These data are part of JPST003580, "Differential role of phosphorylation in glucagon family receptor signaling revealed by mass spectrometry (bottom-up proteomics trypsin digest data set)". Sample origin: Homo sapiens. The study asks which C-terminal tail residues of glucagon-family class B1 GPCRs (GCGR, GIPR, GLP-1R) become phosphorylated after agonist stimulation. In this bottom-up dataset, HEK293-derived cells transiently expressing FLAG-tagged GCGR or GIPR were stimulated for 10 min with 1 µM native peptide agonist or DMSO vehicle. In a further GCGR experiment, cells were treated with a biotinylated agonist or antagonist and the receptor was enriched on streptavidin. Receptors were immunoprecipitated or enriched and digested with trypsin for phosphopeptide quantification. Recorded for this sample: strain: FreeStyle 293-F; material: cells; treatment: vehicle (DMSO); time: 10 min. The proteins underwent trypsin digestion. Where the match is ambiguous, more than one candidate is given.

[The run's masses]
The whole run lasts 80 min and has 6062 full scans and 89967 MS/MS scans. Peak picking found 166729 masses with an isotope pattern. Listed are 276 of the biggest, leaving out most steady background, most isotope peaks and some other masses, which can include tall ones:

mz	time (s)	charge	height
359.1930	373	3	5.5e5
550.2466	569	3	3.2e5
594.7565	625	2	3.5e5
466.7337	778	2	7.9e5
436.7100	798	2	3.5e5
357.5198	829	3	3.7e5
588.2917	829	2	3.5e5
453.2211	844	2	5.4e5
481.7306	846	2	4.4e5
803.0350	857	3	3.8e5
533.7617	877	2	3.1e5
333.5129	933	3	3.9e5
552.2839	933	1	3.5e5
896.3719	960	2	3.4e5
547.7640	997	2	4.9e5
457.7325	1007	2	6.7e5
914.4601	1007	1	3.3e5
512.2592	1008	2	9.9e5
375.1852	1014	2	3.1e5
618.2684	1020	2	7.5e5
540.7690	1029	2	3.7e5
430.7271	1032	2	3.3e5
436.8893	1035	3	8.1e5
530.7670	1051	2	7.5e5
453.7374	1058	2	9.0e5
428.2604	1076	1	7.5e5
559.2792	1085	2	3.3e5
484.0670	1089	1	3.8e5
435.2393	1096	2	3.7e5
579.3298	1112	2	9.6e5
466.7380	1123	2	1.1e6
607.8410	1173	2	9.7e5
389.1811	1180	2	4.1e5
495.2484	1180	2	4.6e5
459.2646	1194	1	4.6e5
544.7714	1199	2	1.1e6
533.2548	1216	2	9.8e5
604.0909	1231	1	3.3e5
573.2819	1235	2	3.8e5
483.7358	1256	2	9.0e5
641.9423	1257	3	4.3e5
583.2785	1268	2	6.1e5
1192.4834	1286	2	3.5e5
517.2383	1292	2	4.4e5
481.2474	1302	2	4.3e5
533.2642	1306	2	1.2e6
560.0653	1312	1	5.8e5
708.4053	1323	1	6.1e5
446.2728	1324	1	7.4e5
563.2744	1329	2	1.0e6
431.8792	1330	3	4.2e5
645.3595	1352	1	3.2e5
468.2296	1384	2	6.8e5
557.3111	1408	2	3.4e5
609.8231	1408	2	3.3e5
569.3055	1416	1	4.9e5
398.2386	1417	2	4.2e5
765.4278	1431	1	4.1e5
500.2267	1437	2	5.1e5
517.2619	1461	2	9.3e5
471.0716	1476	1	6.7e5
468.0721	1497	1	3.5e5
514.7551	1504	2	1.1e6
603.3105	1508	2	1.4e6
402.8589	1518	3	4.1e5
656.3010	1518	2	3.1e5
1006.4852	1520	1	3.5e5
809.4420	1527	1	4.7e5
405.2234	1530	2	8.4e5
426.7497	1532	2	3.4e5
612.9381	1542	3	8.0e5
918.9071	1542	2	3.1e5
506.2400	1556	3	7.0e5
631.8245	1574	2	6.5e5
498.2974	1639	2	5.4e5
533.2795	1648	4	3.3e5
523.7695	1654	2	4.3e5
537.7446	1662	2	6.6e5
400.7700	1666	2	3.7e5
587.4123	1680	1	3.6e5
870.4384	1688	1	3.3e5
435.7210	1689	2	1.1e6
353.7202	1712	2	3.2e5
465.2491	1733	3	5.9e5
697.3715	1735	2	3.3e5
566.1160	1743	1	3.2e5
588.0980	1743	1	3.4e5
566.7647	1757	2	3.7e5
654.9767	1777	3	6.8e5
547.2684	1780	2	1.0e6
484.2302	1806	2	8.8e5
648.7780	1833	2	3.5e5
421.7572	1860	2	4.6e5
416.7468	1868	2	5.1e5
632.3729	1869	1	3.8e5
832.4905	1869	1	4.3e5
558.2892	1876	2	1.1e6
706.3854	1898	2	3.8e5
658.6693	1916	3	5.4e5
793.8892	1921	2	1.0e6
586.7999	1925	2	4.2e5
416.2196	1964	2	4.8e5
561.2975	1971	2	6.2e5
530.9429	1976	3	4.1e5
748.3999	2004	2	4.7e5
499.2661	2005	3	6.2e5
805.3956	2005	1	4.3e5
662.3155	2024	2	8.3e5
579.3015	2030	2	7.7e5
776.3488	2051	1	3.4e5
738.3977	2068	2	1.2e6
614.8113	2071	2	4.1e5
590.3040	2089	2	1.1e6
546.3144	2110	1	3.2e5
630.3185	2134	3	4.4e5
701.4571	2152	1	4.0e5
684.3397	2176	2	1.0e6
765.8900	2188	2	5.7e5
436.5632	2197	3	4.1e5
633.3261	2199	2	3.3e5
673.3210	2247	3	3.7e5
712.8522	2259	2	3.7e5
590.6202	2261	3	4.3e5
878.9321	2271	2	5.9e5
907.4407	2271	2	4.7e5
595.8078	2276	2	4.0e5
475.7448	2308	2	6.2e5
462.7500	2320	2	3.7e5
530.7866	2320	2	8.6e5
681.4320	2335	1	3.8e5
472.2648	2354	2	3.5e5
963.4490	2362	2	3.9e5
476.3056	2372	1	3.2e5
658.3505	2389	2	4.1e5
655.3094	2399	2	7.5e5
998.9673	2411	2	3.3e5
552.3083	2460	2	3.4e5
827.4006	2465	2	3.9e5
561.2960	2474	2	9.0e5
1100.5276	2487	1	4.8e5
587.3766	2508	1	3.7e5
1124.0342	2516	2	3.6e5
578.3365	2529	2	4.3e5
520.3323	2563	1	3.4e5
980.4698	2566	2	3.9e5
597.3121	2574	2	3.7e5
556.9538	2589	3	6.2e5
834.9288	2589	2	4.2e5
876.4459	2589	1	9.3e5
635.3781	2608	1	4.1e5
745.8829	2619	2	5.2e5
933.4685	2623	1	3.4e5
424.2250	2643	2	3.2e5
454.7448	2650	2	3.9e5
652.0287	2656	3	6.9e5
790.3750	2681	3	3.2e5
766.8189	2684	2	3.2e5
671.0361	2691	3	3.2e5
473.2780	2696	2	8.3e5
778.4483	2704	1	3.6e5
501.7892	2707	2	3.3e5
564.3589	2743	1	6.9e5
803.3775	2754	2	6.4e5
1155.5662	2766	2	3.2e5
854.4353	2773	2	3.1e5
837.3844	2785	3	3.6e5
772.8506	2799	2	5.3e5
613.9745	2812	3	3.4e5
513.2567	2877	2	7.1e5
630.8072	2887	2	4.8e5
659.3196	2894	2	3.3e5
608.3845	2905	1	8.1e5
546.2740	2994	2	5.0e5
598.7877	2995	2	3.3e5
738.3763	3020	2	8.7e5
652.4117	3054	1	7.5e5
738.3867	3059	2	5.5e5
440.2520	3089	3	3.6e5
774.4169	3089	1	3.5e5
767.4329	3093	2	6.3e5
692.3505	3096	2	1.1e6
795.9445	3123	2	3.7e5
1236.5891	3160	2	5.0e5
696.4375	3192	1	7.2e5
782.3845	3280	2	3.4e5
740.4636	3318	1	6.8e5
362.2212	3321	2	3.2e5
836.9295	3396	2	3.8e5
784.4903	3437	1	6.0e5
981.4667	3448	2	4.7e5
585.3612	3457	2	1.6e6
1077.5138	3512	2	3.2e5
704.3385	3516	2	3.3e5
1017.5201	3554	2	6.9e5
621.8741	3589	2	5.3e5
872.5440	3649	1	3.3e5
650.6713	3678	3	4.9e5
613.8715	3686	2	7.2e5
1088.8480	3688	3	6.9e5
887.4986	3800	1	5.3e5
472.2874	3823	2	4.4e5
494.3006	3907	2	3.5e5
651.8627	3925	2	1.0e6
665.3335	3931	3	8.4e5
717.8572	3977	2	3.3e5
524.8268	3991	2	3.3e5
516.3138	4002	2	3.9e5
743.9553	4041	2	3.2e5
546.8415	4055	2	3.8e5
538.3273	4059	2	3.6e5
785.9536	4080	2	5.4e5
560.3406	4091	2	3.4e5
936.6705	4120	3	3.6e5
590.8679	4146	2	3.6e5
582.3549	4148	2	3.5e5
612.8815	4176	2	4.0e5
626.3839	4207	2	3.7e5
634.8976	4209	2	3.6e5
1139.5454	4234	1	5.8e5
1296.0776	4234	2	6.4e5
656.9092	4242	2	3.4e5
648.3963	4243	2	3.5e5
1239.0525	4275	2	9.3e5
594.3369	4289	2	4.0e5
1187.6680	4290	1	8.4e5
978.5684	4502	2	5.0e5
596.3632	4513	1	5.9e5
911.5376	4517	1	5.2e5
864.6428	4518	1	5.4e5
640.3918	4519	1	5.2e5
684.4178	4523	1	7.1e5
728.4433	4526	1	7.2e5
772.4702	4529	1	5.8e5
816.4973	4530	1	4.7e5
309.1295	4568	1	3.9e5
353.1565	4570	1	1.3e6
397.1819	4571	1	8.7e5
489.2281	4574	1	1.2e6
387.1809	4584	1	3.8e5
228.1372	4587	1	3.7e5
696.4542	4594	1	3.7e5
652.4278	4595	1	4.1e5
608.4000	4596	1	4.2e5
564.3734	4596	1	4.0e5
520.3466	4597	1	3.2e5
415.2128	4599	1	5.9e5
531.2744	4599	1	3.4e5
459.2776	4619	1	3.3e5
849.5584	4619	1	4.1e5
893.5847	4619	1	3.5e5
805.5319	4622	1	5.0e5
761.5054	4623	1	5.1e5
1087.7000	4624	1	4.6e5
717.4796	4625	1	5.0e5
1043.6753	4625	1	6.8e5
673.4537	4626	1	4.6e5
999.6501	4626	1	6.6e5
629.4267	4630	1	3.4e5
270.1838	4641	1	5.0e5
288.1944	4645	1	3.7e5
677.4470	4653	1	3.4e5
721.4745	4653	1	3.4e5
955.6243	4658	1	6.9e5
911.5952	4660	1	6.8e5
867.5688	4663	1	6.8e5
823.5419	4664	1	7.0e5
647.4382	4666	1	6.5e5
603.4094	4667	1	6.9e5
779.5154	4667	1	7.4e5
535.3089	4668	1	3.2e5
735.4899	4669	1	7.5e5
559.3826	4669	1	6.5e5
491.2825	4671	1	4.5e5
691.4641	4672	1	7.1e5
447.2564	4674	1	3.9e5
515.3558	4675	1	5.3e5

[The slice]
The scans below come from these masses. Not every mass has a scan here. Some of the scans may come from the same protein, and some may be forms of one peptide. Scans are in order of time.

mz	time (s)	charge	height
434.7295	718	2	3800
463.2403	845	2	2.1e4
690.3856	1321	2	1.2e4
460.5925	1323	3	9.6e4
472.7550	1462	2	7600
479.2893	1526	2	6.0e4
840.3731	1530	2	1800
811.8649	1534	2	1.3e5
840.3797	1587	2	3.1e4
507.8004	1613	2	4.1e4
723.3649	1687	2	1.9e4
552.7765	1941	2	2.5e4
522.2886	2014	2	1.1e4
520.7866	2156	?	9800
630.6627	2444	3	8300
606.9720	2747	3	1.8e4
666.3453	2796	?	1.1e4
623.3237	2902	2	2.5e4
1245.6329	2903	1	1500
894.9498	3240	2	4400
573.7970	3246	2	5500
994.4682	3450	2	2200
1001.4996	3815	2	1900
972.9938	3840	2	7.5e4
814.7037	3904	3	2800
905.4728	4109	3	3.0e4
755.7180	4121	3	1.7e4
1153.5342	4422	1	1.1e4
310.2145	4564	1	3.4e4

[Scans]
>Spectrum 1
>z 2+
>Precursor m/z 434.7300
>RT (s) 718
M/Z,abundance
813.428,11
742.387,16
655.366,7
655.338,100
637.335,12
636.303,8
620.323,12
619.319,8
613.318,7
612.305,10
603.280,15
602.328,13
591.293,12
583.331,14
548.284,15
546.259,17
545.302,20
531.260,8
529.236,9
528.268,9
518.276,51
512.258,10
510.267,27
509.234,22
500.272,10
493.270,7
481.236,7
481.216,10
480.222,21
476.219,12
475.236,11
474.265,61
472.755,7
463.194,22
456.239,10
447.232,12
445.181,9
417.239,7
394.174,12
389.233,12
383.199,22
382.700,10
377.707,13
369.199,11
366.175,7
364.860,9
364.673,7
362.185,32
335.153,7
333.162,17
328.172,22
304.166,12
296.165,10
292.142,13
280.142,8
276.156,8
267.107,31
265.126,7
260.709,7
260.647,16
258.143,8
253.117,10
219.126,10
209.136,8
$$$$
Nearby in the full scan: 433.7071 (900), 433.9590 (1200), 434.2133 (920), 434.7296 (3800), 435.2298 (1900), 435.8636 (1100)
Best match: NVHELEK, good
Annotation:
276.156  y2
389.233  y3
518.276  y4
655.338  y5
328.172  y5²⁺
377.707  y6²⁺
480.222  b4
258.143  y2-H2O
500.272  y4-H2O
637.335  y5-H2O
369.199  y6-NH3²⁺
333.162  b3-H2O
463.194  b4-NH3
366.175  VHE internal
509.234  HELE internal

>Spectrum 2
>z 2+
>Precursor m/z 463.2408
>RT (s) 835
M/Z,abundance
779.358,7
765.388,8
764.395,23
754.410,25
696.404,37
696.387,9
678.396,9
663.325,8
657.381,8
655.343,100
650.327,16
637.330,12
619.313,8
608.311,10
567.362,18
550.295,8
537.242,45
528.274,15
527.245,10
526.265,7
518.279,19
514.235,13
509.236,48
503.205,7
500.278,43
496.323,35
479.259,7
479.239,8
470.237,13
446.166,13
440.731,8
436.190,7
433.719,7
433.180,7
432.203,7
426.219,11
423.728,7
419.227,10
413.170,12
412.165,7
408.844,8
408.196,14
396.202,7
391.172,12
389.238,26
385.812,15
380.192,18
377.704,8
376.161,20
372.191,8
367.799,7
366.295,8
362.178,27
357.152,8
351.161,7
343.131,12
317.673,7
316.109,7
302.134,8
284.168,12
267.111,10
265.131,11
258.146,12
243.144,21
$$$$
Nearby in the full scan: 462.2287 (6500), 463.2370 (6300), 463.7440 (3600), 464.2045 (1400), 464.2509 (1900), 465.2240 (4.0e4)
Compared with scan 1, this peptide measures about 57.02 Da heavier. Recurring here: that scan's y3, y4, y5 and y6²⁺. Moved by the same mass: scan 1's b4 to 537.242.
Best match: [Carbamidomethyl]-NVHELEK, good
Annotation:
389.238  y3
518.279  y4
655.343  y5
754.410  y6
377.704  y6²⁺
408.196  b3
537.242  b4
650.327  b5
779.358  b6
258.146  y2-H2O
500.278  y4-H2O
637.330  y5-H2O
391.172  b3-NH3
243.144  a2
362.178  HEL-H2O internal
380.192  HEL internal
479.259  VHEL internal
509.236  HELE internal

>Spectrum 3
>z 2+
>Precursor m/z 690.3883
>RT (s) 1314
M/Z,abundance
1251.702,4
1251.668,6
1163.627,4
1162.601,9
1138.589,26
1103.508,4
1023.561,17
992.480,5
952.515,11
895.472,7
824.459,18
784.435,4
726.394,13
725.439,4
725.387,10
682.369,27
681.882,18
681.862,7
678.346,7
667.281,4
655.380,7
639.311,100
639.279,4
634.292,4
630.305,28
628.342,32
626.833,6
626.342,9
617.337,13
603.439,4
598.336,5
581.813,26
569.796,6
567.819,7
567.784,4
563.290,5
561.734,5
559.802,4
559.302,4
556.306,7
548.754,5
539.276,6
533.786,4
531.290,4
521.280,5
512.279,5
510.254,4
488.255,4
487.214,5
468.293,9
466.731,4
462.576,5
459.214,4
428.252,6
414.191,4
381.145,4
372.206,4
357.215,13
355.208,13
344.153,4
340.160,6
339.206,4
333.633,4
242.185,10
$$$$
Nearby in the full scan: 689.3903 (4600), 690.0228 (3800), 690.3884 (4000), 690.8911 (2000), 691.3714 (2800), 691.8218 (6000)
Best match: KLDAQVQELHAK, firm
Annotation:
355.208  y3
468.293  y4
725.387  y6
824.459  y7
952.515  y8
1023.561  y9
512.279  y9²⁺
1138.589  y10
569.796  y10²⁺
1251.668  y11
626.342  y11²⁺
242.185  b2
357.215  b3
428.252  b4
556.306  b5
655.380  b6
1162.601  b10
581.813  b10²⁺
617.337  b11²⁺
339.206  b3-H2O
539.276  b5-NH3
681.882  precursor-NH3²⁺

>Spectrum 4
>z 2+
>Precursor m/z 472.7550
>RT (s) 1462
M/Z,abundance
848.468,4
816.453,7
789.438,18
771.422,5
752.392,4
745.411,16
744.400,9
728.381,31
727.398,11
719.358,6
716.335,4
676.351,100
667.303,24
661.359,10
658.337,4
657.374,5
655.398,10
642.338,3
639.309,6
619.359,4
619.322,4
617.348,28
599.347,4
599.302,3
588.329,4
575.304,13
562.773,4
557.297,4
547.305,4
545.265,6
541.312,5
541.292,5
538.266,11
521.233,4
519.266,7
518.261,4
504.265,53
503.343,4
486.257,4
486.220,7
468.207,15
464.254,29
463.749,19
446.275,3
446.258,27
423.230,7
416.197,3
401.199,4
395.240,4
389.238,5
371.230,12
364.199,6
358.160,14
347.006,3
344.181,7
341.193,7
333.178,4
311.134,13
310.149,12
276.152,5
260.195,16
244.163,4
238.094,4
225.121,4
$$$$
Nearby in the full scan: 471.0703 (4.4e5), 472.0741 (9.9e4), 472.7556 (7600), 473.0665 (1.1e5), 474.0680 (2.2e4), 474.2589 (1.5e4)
Best match: QAQIDELK, firm
Annotation:
260.195  y2
389.238  y3
504.265  y4
617.348  y5
745.411  y6
816.453  y7
371.230  y3-H2O
486.257  y4-H2O
599.347  y5-H2O
727.398  y6-H2O
728.381  y6-NH3
364.199  y6-H2O²⁺
310.149  b3-H2O
311.134  b3-NH3
423.230  b4-H2O
538.266  b5-H2O
667.303  b6-H2O
463.749  precursor-H2O²⁺
358.160  IDE internal
486.220  QIDE internal

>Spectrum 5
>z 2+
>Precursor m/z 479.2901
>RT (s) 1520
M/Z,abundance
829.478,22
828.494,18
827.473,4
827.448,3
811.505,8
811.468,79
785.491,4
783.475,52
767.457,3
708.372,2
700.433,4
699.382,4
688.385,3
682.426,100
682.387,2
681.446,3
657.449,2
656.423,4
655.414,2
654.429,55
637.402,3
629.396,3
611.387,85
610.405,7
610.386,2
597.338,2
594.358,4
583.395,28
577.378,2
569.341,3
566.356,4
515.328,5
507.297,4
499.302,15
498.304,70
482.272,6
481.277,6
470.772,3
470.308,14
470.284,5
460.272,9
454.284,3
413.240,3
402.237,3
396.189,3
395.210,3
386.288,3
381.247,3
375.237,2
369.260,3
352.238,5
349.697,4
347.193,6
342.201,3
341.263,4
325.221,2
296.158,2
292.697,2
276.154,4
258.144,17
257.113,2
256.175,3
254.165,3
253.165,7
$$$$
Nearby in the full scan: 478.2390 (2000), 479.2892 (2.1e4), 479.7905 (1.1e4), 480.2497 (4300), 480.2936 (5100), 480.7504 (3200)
Best match: LRVELAEK, firm
Annotation:
276.154  y2
347.193  y3
460.272  y4
688.385  y6
369.260  b3
498.304  b4
611.387  b5
682.426  b6
811.468  b7
258.144  y2-H2O
827.473  y7-NH3
253.165  b2-NH3
352.238  b3-NH3
481.277  b4-NH3
594.358  b5-NH3
341.263  a3
470.308  a4
583.395  a5
654.429  a6
783.475  a7
470.284  precursor-H2O²⁺
470.772  precursor-NH3²⁺
256.175  RV internal
342.201  VEL internal
413.240  VELA internal

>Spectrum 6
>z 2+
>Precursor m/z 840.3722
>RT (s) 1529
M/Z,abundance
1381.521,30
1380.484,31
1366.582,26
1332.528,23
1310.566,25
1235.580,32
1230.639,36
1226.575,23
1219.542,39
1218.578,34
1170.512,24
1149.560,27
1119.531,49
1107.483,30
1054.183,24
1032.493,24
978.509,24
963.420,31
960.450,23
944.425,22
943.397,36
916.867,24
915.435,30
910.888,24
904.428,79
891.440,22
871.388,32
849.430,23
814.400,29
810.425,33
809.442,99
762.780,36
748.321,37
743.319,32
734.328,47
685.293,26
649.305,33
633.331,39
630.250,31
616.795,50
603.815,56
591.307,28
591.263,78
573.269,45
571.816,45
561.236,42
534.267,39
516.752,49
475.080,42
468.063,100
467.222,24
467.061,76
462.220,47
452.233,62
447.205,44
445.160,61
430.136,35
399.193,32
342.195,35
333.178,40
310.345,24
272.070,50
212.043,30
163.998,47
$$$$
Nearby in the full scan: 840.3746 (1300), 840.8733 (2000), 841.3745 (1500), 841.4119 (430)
Best match: IAEC[Carbamidomethyl]SSQLAEEEE[Carbamidomethyl]K, fair
Annotation:
333.178  y2
462.220  y3
591.263  y4
904.428  y7
1032.493  y8
516.752  y8²⁺
1119.531  y9
1366.582  y11
748.321  y12²⁺
561.236  b5
960.450  b9
630.250  b6-H2O
871.388  b8-H2O
445.160  EEE[Carbamidomethyl] internal

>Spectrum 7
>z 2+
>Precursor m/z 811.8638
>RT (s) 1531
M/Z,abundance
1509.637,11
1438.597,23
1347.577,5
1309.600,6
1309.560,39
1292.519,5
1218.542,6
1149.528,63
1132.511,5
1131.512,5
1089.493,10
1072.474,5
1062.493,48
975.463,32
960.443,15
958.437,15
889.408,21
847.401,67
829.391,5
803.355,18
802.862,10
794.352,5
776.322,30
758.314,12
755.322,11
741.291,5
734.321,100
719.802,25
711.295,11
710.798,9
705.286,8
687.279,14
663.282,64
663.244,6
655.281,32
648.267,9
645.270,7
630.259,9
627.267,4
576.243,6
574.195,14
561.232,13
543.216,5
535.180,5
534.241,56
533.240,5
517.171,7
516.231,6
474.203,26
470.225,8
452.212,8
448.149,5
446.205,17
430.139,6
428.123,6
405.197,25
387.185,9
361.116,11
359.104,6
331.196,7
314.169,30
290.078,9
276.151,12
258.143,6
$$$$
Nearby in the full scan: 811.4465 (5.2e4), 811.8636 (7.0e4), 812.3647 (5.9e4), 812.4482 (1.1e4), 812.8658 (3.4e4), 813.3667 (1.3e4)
Best match: IAEC[Carbamidomethyl]SSQLAEEEEK, firm
Annotation:
276.151  y2
405.197  y3
534.241  y4
663.282  y5
734.321  y6
847.401  y7
975.463  y8
1062.493  y9
1149.528  y10
1309.560  y11
655.281  y11²⁺
1438.597  y12
719.802  y12²⁺
1509.637  y13
755.322  y13²⁺
314.169  b3
474.203  b4
561.232  b5
648.267  b6
776.322  b7
889.408  b8
960.443  b9
1089.493  b10
1218.542  b11
1347.577  b12
258.143  y2-H2O
387.185  y3-H2O
516.231  y4-H2O
645.270  y5-H2O
829.391  y7-H2O
958.437  y8-NH3
1131.512  y10-H2O
1132.511  y10-NH3
1292.519  y11-NH3
710.798  y12-H2O²⁺
711.295  y12-NH3²⁺
543.216  b5-H2O
630.259  b6-H2O
758.314  b7-H2O
446.205  a4
533.240  a5
802.862  precursor-H2O²⁺
803.355  precursor-NH3²⁺
290.078  EC[Carbamidomethyl] internal
361.116  AEC[Carbamidomethyl] internal
448.149  AEC[Carbamidomethyl]S internal

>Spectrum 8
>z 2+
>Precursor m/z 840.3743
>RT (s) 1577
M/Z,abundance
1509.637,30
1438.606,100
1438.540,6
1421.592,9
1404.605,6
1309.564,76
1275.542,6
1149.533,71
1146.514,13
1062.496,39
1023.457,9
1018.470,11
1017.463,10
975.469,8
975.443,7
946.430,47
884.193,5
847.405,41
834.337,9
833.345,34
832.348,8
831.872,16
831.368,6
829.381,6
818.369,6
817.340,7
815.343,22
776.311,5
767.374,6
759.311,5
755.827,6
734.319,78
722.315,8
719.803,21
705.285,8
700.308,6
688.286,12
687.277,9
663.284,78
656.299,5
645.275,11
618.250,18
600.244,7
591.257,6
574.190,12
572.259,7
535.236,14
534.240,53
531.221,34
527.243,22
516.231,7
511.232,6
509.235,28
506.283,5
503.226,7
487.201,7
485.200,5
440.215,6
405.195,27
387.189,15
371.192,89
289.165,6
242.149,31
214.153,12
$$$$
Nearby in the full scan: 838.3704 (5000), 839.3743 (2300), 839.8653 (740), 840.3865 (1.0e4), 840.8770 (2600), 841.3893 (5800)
Against scan 7, this peptide measures about 57.02 Da heavier. Recurring here: that scan's y7, y8, y9, y10, y11, y12, y12²⁺ and y13. Moved by the same mass: scan 7's b3 to 371.192, b4 to 531.221, b5 to 618.250, b6 to 705.285, b7 to 833.345.
Best match: [Carbamidomethyl]-IAEC[Carbamidomethyl]SSQLAEEEEK, good
Annotation:
405.195  y3
534.240  y4
663.284  y5
734.319  y6
847.405  y7
975.469  y8
1062.496  y9
1149.533  y10
1309.564  y11
1438.606  y12
719.803  y12²⁺
1509.637  y13
242.149  b2
371.192  b3
531.221  b4
618.250  b5
705.285  b6
833.345  b7
946.430  b8
1017.463  b9
1146.514  b10
1275.542  b11
1404.605  b12
387.189  y3-H2O
516.231  y4-H2O
645.275  y5-H2O
829.381  y7-H2O
1421.592  y12-NH3
600.244  b5-H2O
687.277  b6-H2O
815.343  b7-H2O
214.153  a2
503.226  a4
831.368  precursor-H2O²⁺
831.872  precursor-NH3²⁺
1018.470  b9 M+1

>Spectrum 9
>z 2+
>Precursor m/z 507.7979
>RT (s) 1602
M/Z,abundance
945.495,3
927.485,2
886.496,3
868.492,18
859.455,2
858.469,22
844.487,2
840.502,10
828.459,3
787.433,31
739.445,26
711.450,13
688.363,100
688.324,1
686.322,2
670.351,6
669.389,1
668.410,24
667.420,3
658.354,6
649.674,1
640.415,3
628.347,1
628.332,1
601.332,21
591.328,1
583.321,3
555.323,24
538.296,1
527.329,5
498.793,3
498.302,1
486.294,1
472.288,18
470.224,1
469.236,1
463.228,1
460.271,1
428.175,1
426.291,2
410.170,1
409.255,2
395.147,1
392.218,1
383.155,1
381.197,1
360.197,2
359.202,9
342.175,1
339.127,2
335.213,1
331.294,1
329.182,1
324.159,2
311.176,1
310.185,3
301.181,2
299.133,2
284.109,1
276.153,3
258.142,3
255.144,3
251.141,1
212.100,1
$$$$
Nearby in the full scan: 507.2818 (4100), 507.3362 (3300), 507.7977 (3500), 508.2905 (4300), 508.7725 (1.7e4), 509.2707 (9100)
Relative to scan 5, this peptide measures about 57.02 Da heavier. The peaks in common include scan 5's y2 and y4. Moved by the same mass: scan 5's b4 to 555.323, b5 to 668.410, b6 to 739.445, b7 to 868.492.
Best match: [Carbamidomethyl]-LRVELAEK, good
Annotation:
276.153  y2
460.271  y4
844.487  y7
555.323  b4
668.410  b5
739.445  b6
868.492  b7
258.142  y2-H2O
329.182  y3-H2O
310.185  b2-NH3
409.255  b3-NH3
538.296  b4-NH3
527.329  a4
640.415  a5
711.450  a6
498.793  precursor-H2O²⁺
498.302  RVEL internal

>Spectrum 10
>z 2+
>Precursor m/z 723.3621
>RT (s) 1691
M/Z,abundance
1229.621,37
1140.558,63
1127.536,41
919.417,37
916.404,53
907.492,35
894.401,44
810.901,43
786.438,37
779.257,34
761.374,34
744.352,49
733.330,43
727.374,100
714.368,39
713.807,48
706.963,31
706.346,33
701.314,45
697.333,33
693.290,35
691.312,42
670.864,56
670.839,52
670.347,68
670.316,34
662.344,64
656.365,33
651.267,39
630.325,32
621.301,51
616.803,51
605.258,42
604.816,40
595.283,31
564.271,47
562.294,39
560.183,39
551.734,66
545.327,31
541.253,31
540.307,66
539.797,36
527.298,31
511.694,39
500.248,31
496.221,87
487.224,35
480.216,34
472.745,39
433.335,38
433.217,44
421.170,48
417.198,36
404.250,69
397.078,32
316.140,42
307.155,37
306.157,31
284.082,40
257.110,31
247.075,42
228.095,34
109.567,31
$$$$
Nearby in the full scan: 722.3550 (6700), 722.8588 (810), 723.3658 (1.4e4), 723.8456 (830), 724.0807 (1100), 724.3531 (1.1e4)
Best match: no reliable match

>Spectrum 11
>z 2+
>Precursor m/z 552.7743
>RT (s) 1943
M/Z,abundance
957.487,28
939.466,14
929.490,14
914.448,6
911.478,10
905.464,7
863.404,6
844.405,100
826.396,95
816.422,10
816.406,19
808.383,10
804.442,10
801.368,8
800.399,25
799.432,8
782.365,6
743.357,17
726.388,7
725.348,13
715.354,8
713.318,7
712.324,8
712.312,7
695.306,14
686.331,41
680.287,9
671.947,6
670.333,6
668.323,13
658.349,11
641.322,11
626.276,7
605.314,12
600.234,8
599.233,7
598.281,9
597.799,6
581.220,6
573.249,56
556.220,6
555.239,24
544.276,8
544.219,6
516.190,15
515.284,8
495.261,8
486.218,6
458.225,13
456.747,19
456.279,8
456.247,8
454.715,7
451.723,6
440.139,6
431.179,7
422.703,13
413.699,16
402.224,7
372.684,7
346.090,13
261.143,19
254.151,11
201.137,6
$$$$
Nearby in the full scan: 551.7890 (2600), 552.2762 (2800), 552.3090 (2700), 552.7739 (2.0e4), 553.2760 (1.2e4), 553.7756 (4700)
Best match: KVDDDLGTIE, firm
Annotation:
261.143  y2
458.225  b4
573.249  b5
686.331  b6
743.357  b7
844.405  b8
422.703  b8²⁺
957.487  b9
555.239  b5-H2O
556.220  b5-NH3
668.323  b6-H2O
725.348  b7-H2O
826.396  b8-H2O
413.699  b8-H2O²⁺
939.466  b9-H2O
816.406  a8
929.490  a9
346.090  DDD internal

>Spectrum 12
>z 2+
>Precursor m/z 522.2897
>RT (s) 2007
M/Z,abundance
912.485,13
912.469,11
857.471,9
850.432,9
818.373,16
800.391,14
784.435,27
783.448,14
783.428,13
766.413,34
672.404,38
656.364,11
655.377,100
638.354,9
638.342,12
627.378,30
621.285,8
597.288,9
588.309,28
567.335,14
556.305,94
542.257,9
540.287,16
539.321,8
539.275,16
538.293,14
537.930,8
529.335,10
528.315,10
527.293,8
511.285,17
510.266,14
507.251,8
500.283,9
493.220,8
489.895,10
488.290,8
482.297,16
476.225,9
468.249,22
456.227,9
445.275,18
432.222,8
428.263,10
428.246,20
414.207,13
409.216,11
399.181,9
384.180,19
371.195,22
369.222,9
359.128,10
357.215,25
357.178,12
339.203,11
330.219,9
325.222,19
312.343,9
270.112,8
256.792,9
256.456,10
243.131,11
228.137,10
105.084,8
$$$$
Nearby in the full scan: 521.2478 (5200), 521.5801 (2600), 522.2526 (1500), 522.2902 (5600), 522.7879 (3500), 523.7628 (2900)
Against scan 3, the neutral mass is about 336.20 Da lighter. The peaks in common include scan 3's b3, b4, b5 and b6.
Best match: KLDAQVQEL, firm
Annotation:
357.215  b3
428.246  b4
556.305  b5
655.377  b6
783.428  b7
912.485  b8
243.131  y2-H2O
371.195  y3-H2O
339.203  b3-H2O
538.293  b5-H2O
539.275  b5-NH3
638.354  b6-NH3
766.413  b7-NH3
528.315  a5
627.378  a6
357.178  VQE internal

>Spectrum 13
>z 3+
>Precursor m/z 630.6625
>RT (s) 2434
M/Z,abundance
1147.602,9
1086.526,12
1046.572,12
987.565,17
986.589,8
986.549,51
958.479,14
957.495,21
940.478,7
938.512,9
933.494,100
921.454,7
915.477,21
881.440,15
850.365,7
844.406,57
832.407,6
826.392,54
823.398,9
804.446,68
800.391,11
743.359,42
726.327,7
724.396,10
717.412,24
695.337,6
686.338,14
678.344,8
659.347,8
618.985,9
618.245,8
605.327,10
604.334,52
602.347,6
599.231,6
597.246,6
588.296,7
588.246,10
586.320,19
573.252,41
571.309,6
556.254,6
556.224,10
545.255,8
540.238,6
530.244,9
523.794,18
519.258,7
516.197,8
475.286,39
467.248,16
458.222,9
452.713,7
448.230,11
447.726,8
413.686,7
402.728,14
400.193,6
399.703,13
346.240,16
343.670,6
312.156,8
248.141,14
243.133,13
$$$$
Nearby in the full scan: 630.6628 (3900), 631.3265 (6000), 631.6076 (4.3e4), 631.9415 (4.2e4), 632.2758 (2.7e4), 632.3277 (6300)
Relative to scan 11, this peptide measures about 785.43 Da heavier. Shared peaks include scan 11's b4, b5, b6, b7, b8 and b9. Moved by the same mass: that scan's y2 to 1046.572 (y9 here).
Best match: KVDDDLGTIESLEEAKK, firm
Annotation:
346.240  y3
475.286  y4
604.334  y5
717.412  y6
804.446  y7
402.728  y7²⁺
933.494  y8
467.248  y8²⁺
1046.572  y9
523.794  y9²⁺
1147.602  y10
881.440  y16²⁺
458.222  b4
573.252  b5
686.338  b6
343.670  b6²⁺
743.359  b7
844.406  b8
957.495  b9
1086.526  b10
586.320  y5-H2O
915.477  y8-H2O
823.398  y15-NH3²⁺
556.224  b5-NH3
726.327  b7-NH3
826.392  b8-H2O
940.478  b9-NH3
545.255  a5
243.133  IE internal

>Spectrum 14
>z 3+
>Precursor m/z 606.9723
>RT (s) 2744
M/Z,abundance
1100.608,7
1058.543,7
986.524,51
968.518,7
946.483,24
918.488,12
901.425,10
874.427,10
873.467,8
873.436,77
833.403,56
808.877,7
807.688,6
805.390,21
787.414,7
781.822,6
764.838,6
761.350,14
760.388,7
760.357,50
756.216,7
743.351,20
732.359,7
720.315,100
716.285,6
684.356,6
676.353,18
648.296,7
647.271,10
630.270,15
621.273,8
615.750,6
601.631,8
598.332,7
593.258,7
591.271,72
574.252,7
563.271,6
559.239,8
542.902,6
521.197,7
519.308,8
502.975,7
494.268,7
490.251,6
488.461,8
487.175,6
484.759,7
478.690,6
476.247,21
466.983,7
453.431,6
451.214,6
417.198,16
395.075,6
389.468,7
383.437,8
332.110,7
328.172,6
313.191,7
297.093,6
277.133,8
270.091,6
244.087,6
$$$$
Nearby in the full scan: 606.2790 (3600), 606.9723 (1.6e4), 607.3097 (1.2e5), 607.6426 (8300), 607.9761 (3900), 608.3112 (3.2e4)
Best match: KMEEEILLLEDQNSK, firm
Annotation:
476.247  y4
591.271  y5
720.315  y6
833.403  y7
417.198  y7²⁺
946.483  y8
647.271  b5
760.357  b6
873.436  b7
986.524  b8
574.252  y5-NH3
968.518  b8-H2O
484.759  b8-H2O²⁺
732.359  a6
487.175  EDQN internal

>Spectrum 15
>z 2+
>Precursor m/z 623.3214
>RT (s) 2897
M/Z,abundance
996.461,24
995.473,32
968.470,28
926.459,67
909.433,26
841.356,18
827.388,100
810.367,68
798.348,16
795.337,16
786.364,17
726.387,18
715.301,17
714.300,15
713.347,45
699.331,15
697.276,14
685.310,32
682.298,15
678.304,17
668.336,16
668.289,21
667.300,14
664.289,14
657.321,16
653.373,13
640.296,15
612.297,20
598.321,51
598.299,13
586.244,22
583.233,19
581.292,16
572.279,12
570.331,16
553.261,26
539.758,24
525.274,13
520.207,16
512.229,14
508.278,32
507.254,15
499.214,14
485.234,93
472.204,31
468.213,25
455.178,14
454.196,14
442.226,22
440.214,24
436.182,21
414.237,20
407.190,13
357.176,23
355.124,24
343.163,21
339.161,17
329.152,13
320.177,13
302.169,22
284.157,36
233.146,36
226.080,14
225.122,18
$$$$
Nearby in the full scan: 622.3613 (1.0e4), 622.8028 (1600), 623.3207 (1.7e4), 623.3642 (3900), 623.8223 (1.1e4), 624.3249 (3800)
Best match: LQNELDNVSTL, firm
Annotation:
233.146  y2
320.177  y3
485.234  b4
598.321  b5
713.347  b6
827.388  b7
926.459  b8
302.169  y3-H2O
225.122  b2-NH3
339.161  b3-NH3
468.213  b4-NH3
581.292  b5-NH3
810.367  b7-NH3
909.433  b8-NH3
995.473  b9-H2O
996.461  b9-NH3
343.163  LDN internal
357.176  NEL internal
442.226  LDNV internal
472.204  NELD internal

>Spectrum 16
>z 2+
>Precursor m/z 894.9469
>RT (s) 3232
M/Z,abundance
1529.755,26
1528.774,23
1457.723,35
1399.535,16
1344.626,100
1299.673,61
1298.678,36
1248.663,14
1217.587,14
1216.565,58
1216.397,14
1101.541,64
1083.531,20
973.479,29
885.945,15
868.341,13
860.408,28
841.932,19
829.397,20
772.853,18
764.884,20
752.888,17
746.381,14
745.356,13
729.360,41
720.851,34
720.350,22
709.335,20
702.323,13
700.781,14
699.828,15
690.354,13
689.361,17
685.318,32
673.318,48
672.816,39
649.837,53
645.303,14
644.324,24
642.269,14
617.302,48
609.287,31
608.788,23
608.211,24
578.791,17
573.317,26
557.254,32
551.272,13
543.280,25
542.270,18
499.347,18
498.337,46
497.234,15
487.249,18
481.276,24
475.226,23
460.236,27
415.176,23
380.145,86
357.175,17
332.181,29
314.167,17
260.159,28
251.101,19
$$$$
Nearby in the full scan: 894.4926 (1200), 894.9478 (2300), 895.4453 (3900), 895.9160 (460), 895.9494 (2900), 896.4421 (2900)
Best match: KLDGETTDLQDQIAEL, firm
Annotation:
332.181  y3
573.317  y5
543.280  b5
644.324  b6
860.408  b8
973.479  b9
487.249  b9²⁺
1101.541  b10
551.272  b10²⁺
1216.565  b11
608.788  b11²⁺
1344.626  b12
672.816  b12²⁺
1457.723  b13
729.360  b13²⁺
764.884  b14²⁺
829.397  b15²⁺
314.167  y3-H2O
1083.531  b10-H2O
542.270  b10-H2O²⁺
720.350  b13-H2O²⁺
720.851  b13-NH3²⁺
885.945  precursor-H2O²⁺
357.175  DLQ internal
609.287  b11²⁺ M+1
673.318  b12²⁺ M+1

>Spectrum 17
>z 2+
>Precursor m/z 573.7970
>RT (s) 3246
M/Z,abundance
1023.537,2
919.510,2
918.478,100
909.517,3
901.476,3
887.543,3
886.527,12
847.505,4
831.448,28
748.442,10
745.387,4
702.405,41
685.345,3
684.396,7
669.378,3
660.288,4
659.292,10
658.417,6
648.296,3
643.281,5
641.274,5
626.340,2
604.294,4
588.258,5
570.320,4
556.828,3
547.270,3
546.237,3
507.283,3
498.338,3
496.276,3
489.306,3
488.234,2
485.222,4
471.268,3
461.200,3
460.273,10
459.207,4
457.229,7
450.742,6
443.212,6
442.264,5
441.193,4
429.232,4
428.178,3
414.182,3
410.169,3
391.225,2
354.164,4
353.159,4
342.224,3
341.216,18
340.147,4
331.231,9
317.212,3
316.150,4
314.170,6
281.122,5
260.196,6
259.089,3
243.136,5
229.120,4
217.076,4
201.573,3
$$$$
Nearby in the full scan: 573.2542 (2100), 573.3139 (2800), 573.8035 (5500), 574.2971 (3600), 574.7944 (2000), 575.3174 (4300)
Best match: DLSEELEALK, firm
Annotation:
260.196  y2
331.231  y3
460.273  y4
702.405  y6
831.448  y7
918.478  y8
229.120  b2
316.150  b3
442.264  y4-H2O
684.396  y6-H2O
450.742  y8-H2O²⁺
507.283  y9-H2O²⁺
243.136  EL internal
314.170  LEA internal
443.212  ELEA internal
459.207  LSEE internal

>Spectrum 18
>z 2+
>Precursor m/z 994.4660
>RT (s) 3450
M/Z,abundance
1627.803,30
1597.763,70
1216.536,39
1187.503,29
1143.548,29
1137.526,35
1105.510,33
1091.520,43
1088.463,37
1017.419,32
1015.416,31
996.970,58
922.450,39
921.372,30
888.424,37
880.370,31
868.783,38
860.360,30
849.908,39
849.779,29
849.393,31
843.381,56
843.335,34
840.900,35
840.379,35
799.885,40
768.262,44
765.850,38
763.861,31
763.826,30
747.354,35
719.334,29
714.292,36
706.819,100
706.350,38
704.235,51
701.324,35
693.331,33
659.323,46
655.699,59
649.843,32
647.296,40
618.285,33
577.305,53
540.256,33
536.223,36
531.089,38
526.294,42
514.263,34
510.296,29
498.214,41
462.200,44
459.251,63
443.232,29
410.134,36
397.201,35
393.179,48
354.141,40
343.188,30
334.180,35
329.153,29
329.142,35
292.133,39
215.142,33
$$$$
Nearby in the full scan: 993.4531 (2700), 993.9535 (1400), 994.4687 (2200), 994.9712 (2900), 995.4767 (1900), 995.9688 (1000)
Best match: LDGETTDLQDQIAELQAQ, fair
Annotation:
459.251  y4
659.323  y6
1143.548  y10
1088.463  b10
329.142  y3-NH3
498.214  b5-H2O
714.292  b7-H2O

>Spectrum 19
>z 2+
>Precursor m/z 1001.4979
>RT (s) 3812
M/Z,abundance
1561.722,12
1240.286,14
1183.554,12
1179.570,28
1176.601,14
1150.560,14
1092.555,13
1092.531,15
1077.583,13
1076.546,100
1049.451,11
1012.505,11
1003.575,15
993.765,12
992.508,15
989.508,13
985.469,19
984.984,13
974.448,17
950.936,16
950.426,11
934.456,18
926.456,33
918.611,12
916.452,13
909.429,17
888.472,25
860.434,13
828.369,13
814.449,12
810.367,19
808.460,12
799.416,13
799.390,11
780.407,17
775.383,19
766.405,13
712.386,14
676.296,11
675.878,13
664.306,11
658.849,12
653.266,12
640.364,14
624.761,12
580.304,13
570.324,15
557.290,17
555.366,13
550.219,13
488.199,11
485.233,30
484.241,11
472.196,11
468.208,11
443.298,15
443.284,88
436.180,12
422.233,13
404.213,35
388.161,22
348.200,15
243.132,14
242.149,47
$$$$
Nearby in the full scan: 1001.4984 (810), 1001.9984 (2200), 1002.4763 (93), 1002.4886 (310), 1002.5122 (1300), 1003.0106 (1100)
Best match: LQNELDNVSTLLEEAE[Carbamidomethyl]K, speculative
Annotation:
404.213  y3
775.383  y6
888.472  y7
989.508  y8
1076.546  y9
242.149  b2
485.233  b4
926.456  b8
468.208  b4-NH3
580.304  b5-H2O
810.367  b7-NH3
909.429  b8-NH3

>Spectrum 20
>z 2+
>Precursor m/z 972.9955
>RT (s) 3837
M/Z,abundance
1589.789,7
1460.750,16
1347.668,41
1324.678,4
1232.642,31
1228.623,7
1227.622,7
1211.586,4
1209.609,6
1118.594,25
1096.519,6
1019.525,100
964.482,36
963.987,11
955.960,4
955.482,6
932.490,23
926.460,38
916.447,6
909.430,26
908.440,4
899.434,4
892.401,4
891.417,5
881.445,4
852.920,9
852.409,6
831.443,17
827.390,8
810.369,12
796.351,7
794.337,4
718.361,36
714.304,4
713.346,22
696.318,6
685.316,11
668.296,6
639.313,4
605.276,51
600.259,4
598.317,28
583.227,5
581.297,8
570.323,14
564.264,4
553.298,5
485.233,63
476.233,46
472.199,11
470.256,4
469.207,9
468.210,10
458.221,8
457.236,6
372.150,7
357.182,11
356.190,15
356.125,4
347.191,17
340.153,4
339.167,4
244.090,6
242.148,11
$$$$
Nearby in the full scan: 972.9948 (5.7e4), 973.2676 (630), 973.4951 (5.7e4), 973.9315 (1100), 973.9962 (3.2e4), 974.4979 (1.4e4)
Compared with scan 15, the neutral mass is about 699.35 Da heavier. Shared peaks include that scan's b4, b5, b6, b7 and b8. Moved by the same mass: that scan's y2 to 932.490 (y8 here), y3 to 1019.525 (y9 here).
Best match: LQNELDNVSTLLEEAEK, firm
Annotation:
347.191  y3
476.233  y4
605.276  y5
718.361  y6
831.443  y7
932.490  y8
1019.525  y9
1118.594  y10
1232.642  y11
1347.668  y12
1460.750  y13
1589.789  y14
852.409  y15²⁺
916.447  y16²⁺
242.148  b2
356.190  b3
485.233  b4
598.317  b5
713.346  b6
827.390  b7
926.460  b8
1227.622  b11
458.221  y4-H2O
339.167  b3-NH3
468.210  b4-NH3
581.297  b5-NH3
696.318  b6-NH3
810.369  b7-NH3
908.440  b8-H2O
909.430  b8-NH3
1096.519  b10-H2O
1209.609  b11-H2O
457.236  a4
570.323  a5
963.987  precursor-H2O²⁺
964.482  precursor-NH3²⁺
244.090  NE internal
372.150  QNE internal
472.199  NELD internal
1228.623  b11 M+1

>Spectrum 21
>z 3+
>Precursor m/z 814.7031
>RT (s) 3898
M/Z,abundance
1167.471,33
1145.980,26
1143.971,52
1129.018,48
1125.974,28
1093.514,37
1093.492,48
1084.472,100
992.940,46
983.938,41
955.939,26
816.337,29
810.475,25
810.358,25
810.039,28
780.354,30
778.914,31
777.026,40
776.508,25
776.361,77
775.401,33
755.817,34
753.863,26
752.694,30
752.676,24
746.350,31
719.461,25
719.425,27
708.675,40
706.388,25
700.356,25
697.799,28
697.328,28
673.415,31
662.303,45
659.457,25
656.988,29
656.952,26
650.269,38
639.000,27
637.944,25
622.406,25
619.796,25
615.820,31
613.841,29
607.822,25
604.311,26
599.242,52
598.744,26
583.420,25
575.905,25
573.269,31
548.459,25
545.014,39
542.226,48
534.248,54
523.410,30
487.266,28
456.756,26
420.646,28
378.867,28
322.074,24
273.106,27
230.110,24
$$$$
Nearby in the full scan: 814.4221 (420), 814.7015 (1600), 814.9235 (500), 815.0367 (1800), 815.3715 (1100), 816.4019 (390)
Best match: DAASLESQLQDTQELLQEETR, carrying a calcium ion in place of two protons (+37.947 Da) at an undetermined site, tentative
Annotation:
534.248  y4
662.303  y5
775.401  y6
992.940  y16²⁺
752.676  y19³⁺
776.361  y20³⁺
983.938  y16-H2O²⁺
1084.472  y18-NH3²⁺
230.110  a3

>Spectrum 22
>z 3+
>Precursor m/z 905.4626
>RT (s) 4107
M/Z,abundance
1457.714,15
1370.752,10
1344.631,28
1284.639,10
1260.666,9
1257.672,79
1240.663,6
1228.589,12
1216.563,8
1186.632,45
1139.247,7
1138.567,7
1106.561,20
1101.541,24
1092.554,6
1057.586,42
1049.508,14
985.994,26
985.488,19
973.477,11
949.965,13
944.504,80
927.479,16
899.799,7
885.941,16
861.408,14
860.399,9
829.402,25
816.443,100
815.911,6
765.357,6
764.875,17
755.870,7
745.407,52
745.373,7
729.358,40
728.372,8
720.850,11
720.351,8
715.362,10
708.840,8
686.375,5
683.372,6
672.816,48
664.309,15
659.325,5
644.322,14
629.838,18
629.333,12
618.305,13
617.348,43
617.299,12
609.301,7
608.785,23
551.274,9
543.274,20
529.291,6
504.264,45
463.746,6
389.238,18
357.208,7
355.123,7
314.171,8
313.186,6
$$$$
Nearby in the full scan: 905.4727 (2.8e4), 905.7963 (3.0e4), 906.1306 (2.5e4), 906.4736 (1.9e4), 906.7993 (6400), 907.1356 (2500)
Against scan 16, this peptide measures about 925.49 Da heavier. The peaks in common include that scan's b11, b11²⁺, b12, b12²⁺, b13, b13²⁺, b14²⁺ and b15²⁺. Moved by the same mass: that scan's y3 to 1257.672 (y11 here).
Best match: KLDGETTDLQDQIAELQAQIDELK, firm
Annotation:
389.238  y3
504.264  y4
617.348  y5
745.407  y6
816.443  y7
944.504  y8
1057.586  y9
529.291  y9²⁺
1186.632  y10
1257.672  y11
629.333  y11²⁺
1370.752  y12
357.208  b3
543.274  b5
644.322  b6
745.373  b7
860.399  b8
973.477  b9
1101.541  b10
551.274  b10²⁺
1216.563  b11
608.785  b11²⁺
1344.631  b12
672.816  b12²⁺
1457.714  b13
729.358  b13²⁺
764.875  b14²⁺
829.402  b15²⁺
885.941  b16²⁺
949.965  b17²⁺
985.488  b18²⁺
1049.508  b19²⁺
1284.639  b23²⁺
728.372  y6-NH3
927.479  y8-NH3
463.746  y8-H2O²⁺
1228.589  y22-NH3²⁺
664.309  b12-NH3²⁺
720.351  b13-H2O²⁺
720.850  b13-NH3²⁺
755.870  b14-H2O²⁺
313.186  QIA internal
314.171  IAE internal
629.838  y11²⁺ M+1
985.994  b18²⁺ M+1

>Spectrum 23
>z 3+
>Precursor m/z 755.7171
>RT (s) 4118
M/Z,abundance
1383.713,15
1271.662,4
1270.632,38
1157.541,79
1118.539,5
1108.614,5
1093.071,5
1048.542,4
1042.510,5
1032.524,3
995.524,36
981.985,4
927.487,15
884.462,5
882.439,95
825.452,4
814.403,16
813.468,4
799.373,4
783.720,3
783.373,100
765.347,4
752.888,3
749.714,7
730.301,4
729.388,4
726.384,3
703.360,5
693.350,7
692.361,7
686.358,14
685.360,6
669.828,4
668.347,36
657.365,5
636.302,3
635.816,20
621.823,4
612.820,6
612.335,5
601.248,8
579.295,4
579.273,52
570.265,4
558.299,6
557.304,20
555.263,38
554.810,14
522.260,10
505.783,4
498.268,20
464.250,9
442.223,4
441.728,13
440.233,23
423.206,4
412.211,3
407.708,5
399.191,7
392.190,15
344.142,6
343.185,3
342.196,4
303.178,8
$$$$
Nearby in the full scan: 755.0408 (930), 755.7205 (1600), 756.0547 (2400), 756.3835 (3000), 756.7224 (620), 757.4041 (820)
Best match: [Carbamidomethyl]-NRLQQELDDLTVDLDHQR, speculative; else [Carbamidomethyl]-NRLQQELDDTLVDLDHQR, speculative
Annotation under the best match:
303.178  y2
440.233  y3
555.263  y4
668.347  y5
783.373  y6
392.190  y6²⁺
882.439  y7
441.728  y7²⁺
981.985  b16²⁺
423.206  y3-NH3
749.714  precursor-H2O³⁺

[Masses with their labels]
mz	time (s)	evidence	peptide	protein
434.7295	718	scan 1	NVHELEK	MYH10 (or a close relative)
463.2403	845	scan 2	[Carbamidomethyl]-NVHELEK	MYH10 (or a close relative)
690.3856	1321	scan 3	KLDAQVQELHAK	MYH10
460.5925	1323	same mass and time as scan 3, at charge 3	KLDAQVQELHAK	MYH10
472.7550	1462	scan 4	QAQIDELK	MYH10
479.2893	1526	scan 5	LRVELAEK	MYH10
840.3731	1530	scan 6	IAEC[Carbamidomethyl]SSQLAEEEE[Carbamidomethyl]K (uncertain)	MYH10, if the peptide is right
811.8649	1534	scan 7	IAEC[Carbamidomethyl]SSQLAEEEEK	MYH10
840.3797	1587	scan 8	[Carbamidomethyl]-IAEC[Carbamidomethyl]SSQLAEEEEK	MYH10
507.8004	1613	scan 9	[Carbamidomethyl]-LRVELAEK	MYH10
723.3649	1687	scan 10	unassigned	-
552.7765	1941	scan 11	KVDDDLGTIE	MYH10
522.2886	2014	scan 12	KLDAQVQEL	MYH10
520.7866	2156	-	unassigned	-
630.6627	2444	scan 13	KVDDDLGTIESLEEAKK	MYH10
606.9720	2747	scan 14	KMEEEILLLEDQNSK	MYH10
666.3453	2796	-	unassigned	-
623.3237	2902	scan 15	LQNELDNVSTL	MYH10
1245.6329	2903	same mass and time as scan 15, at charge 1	LQNELDNVSTL	MYH10
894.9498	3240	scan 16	KLDGETTDLQDQIAEL	MYH10
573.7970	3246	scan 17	DLSEELEALK	MYH10
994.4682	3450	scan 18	LDGETTDLQDQIAELQAQ (uncertain)	MYH10, if the peptide is right
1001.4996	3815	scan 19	LQNELDNVSTLLEEAE[Carbamidomethyl]K (only a guess)	MYH10, if the peptide is right
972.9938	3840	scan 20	LQNELDNVSTLLEEAEK	MYH10
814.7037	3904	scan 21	DAASLESQLQDTQELLQEETR plus a calcium ion in place of two protons (+37.947 Da), site not determined (only a guess)	MYH10, if the peptide is right
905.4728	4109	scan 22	KLDGETTDLQDQIAELQAQIDELK	MYH10
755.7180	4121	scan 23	[Carbamidomethyl]-NRLQQELDDLTVDLDHQR (only a guess)	MYH10, if the peptide is right
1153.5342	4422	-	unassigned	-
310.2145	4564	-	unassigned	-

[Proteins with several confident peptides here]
- Scans 1, 2, 3, 4, 5, 7, 8, 9, 11, 12, 13, 14, 15, 16, 17, 20 and 22: 14 peptides of Myosin-10 (MYH10, P35580). These scans cover residues 982-996, 1008-1021, 1059-1082, 1143-1152, 1256-1267, 1274-1281, 1285-1301, 1379-1395 and 1526-1532 of its 1976 residues. 1 of the peptides could also come from a close relative. Scans 6, 18, 19, 21 and 23 may belong here too.